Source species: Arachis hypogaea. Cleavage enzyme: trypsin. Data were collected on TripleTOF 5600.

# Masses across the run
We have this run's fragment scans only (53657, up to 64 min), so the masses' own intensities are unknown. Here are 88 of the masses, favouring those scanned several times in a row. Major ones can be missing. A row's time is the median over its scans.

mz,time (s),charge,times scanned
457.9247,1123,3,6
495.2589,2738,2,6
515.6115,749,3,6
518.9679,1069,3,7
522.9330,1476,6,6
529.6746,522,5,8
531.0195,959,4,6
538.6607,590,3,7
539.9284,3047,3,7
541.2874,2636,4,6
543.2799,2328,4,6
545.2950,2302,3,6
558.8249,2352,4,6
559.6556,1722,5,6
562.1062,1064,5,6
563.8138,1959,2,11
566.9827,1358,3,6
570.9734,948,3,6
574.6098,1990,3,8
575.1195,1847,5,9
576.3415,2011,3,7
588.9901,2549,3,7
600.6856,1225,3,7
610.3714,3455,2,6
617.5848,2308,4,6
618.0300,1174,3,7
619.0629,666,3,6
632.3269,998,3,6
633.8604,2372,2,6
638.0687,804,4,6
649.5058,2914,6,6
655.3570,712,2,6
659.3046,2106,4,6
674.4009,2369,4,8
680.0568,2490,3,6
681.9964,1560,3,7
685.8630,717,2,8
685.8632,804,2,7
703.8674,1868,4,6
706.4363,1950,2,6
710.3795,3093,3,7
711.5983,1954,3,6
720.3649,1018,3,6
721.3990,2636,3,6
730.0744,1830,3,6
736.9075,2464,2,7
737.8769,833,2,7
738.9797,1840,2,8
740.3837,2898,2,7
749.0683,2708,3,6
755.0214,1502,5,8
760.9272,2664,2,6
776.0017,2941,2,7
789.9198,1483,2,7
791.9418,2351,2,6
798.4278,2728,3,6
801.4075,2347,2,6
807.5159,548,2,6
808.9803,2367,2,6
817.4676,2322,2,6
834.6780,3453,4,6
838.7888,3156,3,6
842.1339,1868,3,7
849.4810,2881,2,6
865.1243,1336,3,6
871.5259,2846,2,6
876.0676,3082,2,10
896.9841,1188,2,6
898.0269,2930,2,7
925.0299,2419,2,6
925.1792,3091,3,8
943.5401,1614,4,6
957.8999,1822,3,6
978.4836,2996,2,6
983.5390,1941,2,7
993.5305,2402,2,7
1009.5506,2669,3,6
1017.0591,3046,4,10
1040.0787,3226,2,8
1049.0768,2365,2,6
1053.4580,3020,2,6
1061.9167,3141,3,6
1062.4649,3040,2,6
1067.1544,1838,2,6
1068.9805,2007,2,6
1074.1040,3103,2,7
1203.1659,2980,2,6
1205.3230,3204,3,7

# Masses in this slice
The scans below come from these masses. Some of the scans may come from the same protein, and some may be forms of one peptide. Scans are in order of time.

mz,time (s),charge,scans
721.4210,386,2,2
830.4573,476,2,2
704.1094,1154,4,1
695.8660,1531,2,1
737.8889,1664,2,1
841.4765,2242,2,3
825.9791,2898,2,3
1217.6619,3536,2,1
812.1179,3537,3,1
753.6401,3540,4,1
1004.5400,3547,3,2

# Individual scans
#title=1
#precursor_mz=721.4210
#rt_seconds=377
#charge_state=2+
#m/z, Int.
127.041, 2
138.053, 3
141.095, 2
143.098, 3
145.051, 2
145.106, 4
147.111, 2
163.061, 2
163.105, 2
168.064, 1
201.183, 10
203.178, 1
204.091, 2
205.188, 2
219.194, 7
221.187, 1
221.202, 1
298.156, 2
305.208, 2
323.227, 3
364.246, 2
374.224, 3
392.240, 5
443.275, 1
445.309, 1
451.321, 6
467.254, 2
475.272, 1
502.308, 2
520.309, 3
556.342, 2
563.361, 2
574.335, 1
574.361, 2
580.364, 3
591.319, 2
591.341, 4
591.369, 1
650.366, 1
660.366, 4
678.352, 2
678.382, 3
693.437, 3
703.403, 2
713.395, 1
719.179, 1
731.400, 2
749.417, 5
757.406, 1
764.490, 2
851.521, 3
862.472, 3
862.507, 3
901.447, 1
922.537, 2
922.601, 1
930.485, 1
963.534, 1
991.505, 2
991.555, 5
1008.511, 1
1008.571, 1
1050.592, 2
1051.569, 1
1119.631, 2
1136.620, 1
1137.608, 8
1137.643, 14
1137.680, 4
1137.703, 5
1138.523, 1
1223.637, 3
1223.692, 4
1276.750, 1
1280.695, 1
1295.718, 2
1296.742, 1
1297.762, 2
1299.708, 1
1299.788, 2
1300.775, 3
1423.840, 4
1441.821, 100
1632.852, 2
Peak annotations: 451.321 -> y1 +K[+304.2054]; 580.364 -> y2 +E; 693.437 -> y3 +L; 764.490 -> y4 +A; 851.521 -> y5 +S; 922.537 -> y6 +A; 1050.592 -> y7 +Q; 392.240 -> b1 +[+304.2054]-S; 520.309 -> b2 +Q; 591.341 -> b3 +A; 678.382 -> b4 +S; 749.417 -> b5 +A; 862.507 -> b6 +L; 991.555 -> b7 +E; 374.224 -> y4-NH3++; 660.366 -> b4-H2O; 731.400 -> b5-H2O; 364.246 -> a1
Rank 1: [+304.2054]-SQASALEK[+304.2054] (very high)

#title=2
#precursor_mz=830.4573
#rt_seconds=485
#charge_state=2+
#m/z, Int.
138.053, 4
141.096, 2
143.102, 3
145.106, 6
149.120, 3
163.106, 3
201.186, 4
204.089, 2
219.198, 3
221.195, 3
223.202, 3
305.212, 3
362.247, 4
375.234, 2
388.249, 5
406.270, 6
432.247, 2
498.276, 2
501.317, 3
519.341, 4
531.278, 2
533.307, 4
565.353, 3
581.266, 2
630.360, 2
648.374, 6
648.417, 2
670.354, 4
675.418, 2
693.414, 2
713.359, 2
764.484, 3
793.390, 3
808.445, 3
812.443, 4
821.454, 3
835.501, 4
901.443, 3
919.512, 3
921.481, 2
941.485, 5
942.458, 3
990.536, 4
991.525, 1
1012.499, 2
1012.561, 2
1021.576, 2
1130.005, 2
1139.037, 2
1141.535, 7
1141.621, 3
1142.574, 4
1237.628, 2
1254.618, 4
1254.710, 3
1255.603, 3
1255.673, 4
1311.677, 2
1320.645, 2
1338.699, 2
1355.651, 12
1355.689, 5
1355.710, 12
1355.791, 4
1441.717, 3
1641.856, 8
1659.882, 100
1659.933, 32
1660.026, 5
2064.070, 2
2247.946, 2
Peak annotations: 375.234 -> y3 +VTR; 533.307 -> y5 +GT; 670.354 -> y6 +H; 812.443 -> y8 +AA; 941.485 -> y9 +E; 1012.499 -> y10 +A; 519.341 -> b2 +[+304.2054]-TL; 648.374 -> b3 +E; 919.512 -> b6 +AEA; 990.536 -> b7 +A; 1237.628 -> y12-NH3; 821.454 -> precursor-H2O++; 1659.882 -> precursor; 305.212 -> cleaved tag
Rank 1: [+304.2054]-TLEAEAAHGTVTR (low) / [+304.2054]-TIEAEAAHGTVTR (low)

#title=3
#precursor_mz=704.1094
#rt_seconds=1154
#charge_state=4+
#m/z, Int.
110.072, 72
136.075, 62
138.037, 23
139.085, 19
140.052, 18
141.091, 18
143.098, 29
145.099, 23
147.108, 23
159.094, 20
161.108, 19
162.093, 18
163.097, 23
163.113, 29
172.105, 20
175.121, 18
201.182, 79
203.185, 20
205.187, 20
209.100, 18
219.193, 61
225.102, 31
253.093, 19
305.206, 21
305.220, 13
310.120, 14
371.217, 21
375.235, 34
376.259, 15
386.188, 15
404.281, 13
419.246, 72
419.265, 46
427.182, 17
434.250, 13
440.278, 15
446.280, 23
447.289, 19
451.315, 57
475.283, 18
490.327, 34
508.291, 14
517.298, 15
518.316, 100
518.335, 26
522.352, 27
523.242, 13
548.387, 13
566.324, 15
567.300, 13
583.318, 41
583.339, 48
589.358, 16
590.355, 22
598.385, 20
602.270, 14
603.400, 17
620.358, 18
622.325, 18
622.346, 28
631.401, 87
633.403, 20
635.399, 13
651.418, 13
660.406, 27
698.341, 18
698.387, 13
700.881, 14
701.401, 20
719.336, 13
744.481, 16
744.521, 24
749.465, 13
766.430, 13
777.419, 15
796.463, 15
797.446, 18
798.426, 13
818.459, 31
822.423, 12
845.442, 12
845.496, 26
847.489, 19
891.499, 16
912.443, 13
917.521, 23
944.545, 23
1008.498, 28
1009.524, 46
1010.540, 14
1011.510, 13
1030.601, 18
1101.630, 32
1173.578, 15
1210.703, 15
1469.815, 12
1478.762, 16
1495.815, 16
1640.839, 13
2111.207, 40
Peak annotations: 175.121 -> y1 +R; 375.235 -> y3 +TV; 446.280 -> y4 +A; 583.339 -> y5 +H; 912.443 -> y8 +DVN[+0.9840]; 1009.524 -> y9 +P; 518.316 -> b2 +[+304.2054]-NV; 631.401 -> b3 +I; 744.481 -> b4 +I; 1101.630 -> b7 +WGN; 1495.815 -> b11-H2O; 490.327 -> a2; 427.182 -> internal-PDVN[+0.9840]; 110.072 -> immonium H; 136.075 -> immonium Y; 159.094 -> immonium W
Rank 1: [+304.2054]-NVIIWGNHSSTQYPDVN[+0.9840]HATVR (low)

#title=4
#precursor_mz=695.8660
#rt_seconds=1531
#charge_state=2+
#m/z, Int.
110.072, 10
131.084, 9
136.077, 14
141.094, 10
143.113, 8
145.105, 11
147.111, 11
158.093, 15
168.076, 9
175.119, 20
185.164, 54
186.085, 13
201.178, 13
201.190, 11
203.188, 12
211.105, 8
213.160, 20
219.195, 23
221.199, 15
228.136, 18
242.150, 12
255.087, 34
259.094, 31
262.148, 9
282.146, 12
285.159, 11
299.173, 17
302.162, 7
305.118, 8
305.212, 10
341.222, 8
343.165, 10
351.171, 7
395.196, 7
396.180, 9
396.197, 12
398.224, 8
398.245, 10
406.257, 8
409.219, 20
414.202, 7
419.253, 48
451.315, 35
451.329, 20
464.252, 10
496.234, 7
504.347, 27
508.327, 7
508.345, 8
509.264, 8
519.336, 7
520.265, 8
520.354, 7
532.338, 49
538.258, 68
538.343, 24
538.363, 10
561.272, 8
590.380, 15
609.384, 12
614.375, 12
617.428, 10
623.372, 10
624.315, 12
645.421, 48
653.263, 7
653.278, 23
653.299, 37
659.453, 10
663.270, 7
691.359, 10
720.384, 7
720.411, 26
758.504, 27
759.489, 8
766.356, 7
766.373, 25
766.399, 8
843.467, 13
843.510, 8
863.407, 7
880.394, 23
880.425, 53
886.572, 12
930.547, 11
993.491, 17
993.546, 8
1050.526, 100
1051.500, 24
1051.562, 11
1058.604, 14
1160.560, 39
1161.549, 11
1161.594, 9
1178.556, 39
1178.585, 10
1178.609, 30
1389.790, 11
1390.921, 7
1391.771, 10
Peak annotations: 175.119 -> y1 +R; 262.148 -> y2 +S; 409.219 -> y3 +F; 538.258 -> y4 +E; 653.299 -> y5 +D; 766.373 -> y6 +I; 880.425 -> y7 +N; 993.491 -> y8 +L; 1050.526 -> y9 +G; 1178.585 -> y10 +Q; 213.160 -> b2 +IV; 341.222 -> b3 +Q; 398.245 -> b4 +G; 158.093 -> y1-NH3; 1160.560 -> y10-H2O; 1161.549 -> y10-NH3; 185.164 -> a2; 299.173 -> internal-QGL
Rank 1: IVQGLNIDEFSR (very high)

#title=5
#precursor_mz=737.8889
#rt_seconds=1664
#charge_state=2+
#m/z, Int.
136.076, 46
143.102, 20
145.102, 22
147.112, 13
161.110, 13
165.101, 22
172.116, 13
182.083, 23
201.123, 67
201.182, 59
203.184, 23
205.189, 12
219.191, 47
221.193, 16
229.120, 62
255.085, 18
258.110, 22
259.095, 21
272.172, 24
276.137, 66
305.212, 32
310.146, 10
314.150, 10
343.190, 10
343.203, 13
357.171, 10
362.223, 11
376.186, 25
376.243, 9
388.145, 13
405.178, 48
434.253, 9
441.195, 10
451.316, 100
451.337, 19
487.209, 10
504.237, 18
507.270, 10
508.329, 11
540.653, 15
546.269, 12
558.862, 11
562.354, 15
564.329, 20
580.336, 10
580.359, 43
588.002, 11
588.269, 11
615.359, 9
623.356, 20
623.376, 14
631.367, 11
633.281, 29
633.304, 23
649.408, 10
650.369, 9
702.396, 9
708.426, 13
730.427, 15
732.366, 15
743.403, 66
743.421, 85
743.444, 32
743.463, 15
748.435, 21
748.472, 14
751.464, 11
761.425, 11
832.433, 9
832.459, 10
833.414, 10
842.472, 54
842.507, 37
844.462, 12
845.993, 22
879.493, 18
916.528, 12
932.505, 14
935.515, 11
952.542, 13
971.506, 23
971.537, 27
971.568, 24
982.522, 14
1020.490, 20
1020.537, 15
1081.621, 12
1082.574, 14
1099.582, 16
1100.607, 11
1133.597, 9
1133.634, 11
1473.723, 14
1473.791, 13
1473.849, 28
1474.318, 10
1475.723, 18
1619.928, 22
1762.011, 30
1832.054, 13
Peak annotations: 451.316 -> y1 +K[+304.2054]; 580.359 -> y2 +E; 743.421 -> y3 +Y; 842.507 -> y4 +V; 971.537 -> y5 +E; 1099.582 -> y6 +Q; 229.120 -> b2 +DI; 376.186 -> b3 +F; 504.237 -> b4 +Q; 633.281 -> b5 +E; 732.366 -> b6 +V; 562.354 -> y2-H2O; 1082.574 -> y6-NH3; 201.123 -> a2; 405.178 -> internal-FQE; 136.076 -> immonium Y; 305.212 -> cleaved tag
Rank 1: DIFQEVYEK[+304.2054] (very high)

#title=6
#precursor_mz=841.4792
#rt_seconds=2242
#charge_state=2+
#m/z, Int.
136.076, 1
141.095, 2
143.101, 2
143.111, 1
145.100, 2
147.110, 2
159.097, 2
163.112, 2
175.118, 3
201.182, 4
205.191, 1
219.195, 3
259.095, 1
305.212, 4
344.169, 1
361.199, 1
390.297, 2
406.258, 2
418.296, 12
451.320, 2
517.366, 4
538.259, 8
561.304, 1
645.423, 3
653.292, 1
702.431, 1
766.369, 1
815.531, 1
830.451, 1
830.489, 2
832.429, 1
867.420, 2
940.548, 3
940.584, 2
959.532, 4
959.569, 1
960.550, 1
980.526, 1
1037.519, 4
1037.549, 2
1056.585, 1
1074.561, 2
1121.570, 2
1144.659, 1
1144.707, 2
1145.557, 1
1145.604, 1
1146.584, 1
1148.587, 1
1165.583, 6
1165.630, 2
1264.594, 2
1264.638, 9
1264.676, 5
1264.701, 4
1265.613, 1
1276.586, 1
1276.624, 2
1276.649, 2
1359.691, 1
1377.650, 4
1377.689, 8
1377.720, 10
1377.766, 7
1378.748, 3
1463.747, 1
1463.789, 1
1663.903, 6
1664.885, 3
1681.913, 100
Peak annotations: 175.118 -> y1 +R; 538.259 -> y4 +EFS; 653.292 -> y5 +D; 766.369 -> y6 +I; 867.420 -> y7 +T; 1037.519 -> y9 +GL; 1165.583 -> y10 +Q; 1264.638 -> y11 +V; 418.296 -> b1 +[+304.2054]-I; 517.366 -> b2 +V; 645.423 -> b3 +Q; 815.531 -> b5 +GL; 1144.707 -> b8 +TID; 390.297 -> a1; 305.212 -> cleaved tag
Rank 1: [+304.2054]-IVQGLTIDEFSR (very high)

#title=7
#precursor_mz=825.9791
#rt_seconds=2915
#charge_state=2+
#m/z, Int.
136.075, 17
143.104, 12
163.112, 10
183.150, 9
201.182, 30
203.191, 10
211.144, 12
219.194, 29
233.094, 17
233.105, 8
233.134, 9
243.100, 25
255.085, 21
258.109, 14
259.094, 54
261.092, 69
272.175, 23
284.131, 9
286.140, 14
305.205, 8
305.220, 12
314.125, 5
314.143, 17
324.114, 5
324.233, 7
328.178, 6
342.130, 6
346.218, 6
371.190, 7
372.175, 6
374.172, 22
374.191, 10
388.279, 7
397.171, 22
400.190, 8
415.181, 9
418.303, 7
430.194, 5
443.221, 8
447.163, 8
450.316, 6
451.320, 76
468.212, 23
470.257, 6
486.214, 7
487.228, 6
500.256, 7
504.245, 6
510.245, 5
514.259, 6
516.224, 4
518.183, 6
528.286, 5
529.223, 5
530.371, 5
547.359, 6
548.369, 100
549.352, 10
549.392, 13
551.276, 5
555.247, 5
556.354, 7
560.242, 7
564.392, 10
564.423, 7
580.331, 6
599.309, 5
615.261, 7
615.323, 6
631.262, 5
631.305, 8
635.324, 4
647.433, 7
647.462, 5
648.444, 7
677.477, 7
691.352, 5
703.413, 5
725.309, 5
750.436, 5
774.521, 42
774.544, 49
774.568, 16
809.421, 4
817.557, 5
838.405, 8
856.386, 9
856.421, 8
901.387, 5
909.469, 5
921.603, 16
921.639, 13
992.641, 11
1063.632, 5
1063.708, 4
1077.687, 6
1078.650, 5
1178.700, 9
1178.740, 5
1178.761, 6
Peak annotations: 451.320 -> y1 +K[+304.2054]; 564.392 -> y2 +L; 677.477 -> y3 +L; 774.544 -> y4 +P; 921.603 -> y5 +F; 992.641 -> y6 +A; 1178.700 -> y8 +DA; 261.092 -> b2 +ME; 374.172 -> b3 +L; 233.094 -> a2; 258.109 -> internal-DAA; 286.140 -> internal-VDA
Rank 1: MELVDAAFPLLK[+304.2054] (very high)

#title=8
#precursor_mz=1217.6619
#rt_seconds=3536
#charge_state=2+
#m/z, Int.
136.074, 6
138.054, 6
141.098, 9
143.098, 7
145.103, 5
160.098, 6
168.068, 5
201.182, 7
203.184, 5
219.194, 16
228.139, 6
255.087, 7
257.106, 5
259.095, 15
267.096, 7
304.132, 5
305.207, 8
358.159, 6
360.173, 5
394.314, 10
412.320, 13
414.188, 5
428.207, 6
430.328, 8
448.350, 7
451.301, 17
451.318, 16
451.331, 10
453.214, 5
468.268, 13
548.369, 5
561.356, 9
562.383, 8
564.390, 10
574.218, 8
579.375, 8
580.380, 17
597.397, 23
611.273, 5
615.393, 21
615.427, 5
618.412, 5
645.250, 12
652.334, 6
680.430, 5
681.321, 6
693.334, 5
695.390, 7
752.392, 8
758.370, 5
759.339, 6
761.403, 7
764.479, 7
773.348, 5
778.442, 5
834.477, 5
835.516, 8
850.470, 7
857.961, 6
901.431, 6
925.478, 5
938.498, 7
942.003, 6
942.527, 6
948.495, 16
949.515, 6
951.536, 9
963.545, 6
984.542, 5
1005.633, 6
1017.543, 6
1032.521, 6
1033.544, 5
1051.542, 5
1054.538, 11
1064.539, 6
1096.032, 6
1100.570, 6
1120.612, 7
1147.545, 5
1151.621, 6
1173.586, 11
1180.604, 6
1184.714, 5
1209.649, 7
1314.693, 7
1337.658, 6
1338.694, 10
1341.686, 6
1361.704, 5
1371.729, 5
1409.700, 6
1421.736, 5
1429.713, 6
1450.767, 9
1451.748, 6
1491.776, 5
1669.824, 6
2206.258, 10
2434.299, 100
Peak annotations: 451.318 -> y1 +K[+304.2054]; 764.479 -> y4 +AEL; 835.516 -> y5 +A; 1005.633 -> y7 +AV; 468.268 -> b1 +[+304.2054]-Y; 695.390 -> b3 +LN; 925.478 -> b5 +TE; 1054.538 -> b6 +E; 1314.693 -> b8 +FI; 1429.713 -> b9 +D; 778.442 -> b4-H2O; 136.074 -> immonium Y
Rank 1: [+304.2054]-YLNTEEFIDAVAAELK[+304.2054] (high)

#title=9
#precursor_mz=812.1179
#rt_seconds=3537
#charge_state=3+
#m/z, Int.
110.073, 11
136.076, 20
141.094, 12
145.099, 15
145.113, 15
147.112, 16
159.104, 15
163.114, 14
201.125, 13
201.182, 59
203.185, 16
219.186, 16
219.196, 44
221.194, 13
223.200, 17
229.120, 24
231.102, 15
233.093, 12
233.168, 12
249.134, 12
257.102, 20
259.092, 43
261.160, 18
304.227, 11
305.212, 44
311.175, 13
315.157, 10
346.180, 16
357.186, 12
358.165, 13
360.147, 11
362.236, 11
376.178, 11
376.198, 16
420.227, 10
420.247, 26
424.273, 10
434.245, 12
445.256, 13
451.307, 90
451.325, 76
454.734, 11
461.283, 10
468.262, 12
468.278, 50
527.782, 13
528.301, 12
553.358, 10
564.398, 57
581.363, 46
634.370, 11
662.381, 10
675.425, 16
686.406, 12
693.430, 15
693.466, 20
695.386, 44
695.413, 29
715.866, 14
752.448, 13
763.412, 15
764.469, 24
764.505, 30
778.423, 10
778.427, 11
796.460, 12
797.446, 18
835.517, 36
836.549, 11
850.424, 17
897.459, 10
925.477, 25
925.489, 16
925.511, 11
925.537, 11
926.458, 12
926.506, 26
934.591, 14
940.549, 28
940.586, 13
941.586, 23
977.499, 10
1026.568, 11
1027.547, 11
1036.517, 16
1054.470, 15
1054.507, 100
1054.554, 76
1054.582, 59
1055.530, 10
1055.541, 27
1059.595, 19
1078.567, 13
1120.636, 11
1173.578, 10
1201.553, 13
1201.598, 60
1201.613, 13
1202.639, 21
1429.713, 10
The same neutral mass as scan 8, at another charge and at about the same time. Recurring here: that scan's b1, b5, b6, b9, y1, y4 and y5.
Peak annotations: 451.325 -> y1 +K[+304.2054]; 564.398 -> y2 +L; 764.469 -> y4 +AE; 835.517 -> y5 +A; 934.591 -> y6 +V; 1120.636 -> y8 +DA; 468.278 -> b1 +[+304.2054]-Y; 581.363 -> b2 +L; 695.413 -> b3 +N; 796.460 -> b4 +T; 925.489 -> b5 +E; 1054.554 -> b6 +E; 1201.598 -> b7 +F; 1429.713 -> b9 +ID; 675.425 -> y3-H2O; 778.427 -> b4-H2O; 1036.517 -> b6-H2O; 553.358 -> a2; 136.076 -> immonium Y; 305.212 -> cleaved tag
Rank 1: [+304.2054]-YLNTEEFIDAVAAELK[+304.2054] (very high)

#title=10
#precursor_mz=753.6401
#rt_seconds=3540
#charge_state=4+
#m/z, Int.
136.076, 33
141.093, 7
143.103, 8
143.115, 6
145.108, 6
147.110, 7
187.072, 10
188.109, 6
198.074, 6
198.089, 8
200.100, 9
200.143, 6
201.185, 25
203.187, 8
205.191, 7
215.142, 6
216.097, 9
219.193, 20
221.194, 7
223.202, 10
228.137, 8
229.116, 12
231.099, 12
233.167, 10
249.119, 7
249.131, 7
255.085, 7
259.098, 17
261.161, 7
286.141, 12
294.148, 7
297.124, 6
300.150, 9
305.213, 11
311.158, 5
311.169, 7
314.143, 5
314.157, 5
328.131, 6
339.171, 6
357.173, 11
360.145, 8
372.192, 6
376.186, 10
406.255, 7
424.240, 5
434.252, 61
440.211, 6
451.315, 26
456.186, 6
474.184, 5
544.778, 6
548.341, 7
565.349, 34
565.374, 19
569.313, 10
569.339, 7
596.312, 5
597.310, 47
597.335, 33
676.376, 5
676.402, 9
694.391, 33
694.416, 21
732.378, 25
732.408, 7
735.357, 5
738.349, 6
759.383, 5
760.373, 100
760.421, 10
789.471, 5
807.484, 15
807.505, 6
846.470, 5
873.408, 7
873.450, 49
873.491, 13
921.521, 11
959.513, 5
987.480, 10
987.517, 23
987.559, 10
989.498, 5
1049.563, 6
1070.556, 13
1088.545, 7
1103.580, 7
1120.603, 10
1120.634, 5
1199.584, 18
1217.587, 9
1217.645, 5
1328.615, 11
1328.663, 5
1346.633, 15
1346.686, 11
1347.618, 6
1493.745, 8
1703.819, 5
Peak annotations: 451.315 -> y1 +K[+304.2054]; 565.349 -> y2 +N; 694.391 -> y3 +E; 807.484 -> y4 +L; 921.521 -> y5 +N; 1049.563 -> y6 +Q; 1120.634 -> y7 +A; 434.252 -> b1 +[+304.2054]-E; 597.310 -> b2 +Y; 760.373 -> b3 +Y; 873.450 -> b4 +L; 987.517 -> b5 +N; 1088.545 -> b6 +T; 1217.587 -> b7 +E; 1346.633 -> b8 +E; 548.341 -> y2-NH3; 676.402 -> y3-H2O; 789.471 -> y4-H2O; 1103.580 -> y7-NH3; 1070.556 -> b6-H2O; 1199.584 -> b7-H2O; 1328.615 -> b8-H2O; 1703.819 -> b11-H2O; 406.255 -> a1; 569.313 -> a2; 732.378 -> a3; 200.100 -> internal-AQ; 216.097 -> internal-NT; 229.116 -> internal-ID; 300.150 -> internal-IDA; 314.143 -> internal-AQN; 357.173 -> internal-NLE; 376.186 -> internal-FID; 440.211 -> internal-YYL; 136.076 -> immonium Y
Rank 1: [+304.2054]-EYYLNTEEFIDAVAQNLENK[+304.2054] (very high)

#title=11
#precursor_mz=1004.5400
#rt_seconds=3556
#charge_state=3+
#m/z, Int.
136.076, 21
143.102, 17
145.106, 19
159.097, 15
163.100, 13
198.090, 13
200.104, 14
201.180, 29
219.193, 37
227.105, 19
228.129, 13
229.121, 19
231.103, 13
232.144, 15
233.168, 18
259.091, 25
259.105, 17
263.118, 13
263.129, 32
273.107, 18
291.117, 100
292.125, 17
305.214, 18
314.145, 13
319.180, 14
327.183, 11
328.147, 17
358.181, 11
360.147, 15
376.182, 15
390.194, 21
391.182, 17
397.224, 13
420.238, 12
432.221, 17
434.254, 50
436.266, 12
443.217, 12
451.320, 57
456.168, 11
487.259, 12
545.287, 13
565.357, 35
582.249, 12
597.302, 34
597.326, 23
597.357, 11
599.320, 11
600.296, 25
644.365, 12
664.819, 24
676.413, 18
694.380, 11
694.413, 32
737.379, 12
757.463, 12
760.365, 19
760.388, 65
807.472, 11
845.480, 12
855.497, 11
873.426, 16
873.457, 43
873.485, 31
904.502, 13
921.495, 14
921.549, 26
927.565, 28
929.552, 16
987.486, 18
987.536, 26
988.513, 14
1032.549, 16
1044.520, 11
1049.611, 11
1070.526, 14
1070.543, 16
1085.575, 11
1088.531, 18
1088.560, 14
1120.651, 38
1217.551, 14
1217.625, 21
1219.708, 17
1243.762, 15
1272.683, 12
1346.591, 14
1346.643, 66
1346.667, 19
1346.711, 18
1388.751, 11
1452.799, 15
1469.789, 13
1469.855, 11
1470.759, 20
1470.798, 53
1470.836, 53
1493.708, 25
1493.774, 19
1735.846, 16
Same neutral mass as scan 10, in a different charge state and at about the same time. Recurring here: scan 10's b1, b3, b4, b6, b8, y1, y2 and y4.
Peak annotations: 451.320 -> y1 +K[+304.2054]; 565.357 -> y2 +N; 694.413 -> y3 +E; 807.472 -> y4 +L; 921.549 -> y5 +N; 1219.708 -> y8 +VAQ; 434.254 -> b1 +[+304.2054]-E; 597.326 -> b2 +Y; 760.388 -> b3 +Y; 873.457 -> b4 +L; 1088.560 -> b6 +NT; 1346.643 -> b8 +EE; 1493.708 -> b9 +F; 904.502 -> y5-NH3; 1032.549 -> y6-NH3; 1388.751 -> y10-NH3; 694.380 -> y10-H2O++; 1070.543 -> b6-H2O; 845.480 -> a4; 314.145 -> internal-AQN; 136.076 -> immonium Y; 305.214 -> cleaved tag
Rank 1: [+304.2054]-EYYLNTEEFIDAVAQNLENK[+304.2054] (very high)

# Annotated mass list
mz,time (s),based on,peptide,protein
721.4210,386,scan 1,[+304.2054]-SQASALEK[+304.2054],malate dehydrogenase (A0A444XPX7)
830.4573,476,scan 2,[+304.2054]-TLEAEAAHGTVTR (I or L uncertain),Isocitrate dehydrogenase [NADP] (A0A444YCA5)
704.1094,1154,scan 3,[+304.2054]-NVIIWGNHSSTQYPDVN[+0.9840]HATVR (only a guess),"malate dehydrogenase (A0A444XPX7), if the peptide is right"
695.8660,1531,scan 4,IVQGLNIDEFSR,a variant or close relative of malate dehydrogenase (A0A444XPX7)
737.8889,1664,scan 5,DIFQEVYEK[+304.2054],Isocitrate dehydrogenase [NADP] (A0A444YCA5)
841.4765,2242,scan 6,[+304.2054]-IVQGLTIDEFSR,a variant or close relative of malate dehydrogenase (A0A444XPX7)
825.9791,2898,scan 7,MELVDAAFPLLK[+304.2054],malate dehydrogenase (A0A444XPX7)
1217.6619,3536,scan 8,[+304.2054]-YLNTEEFIDAVAAELK[+304.2054],Isocitrate dehydrogenase [NADP] (A0A444YCA5)
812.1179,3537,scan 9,[+304.2054]-YLNTEEFIDAVAAELK[+304.2054],Isocitrate dehydrogenase [NADP] (A0A444YCA5)
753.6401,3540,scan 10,[+304.2054]-EYYLNTEEFIDAVAQNLENK[+304.2054],a variant or close relative of Isocitrate dehydrogenase [NADP] (A0A444YCA5)
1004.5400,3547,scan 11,[+304.2054]-EYYLNTEEFIDAVAQNLENK[+304.2054],a variant or close relative of Isocitrate dehydrogenase [NADP] (A0A444YCA5)

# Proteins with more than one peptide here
- Scans 1, 4, 6 and 7: 4 peptides of malate dehydrogenase (Ahy_B09g097821, A0A444XPX7) or of its close relatives. Scan 3 may belong here too.
- Scans 2, 5, 8, 9, 10 and 11: 4 peptides of Isocitrate dehydrogenase [NADP] (Ahy_A07g032256, A0A444YCA5) or of its close relatives.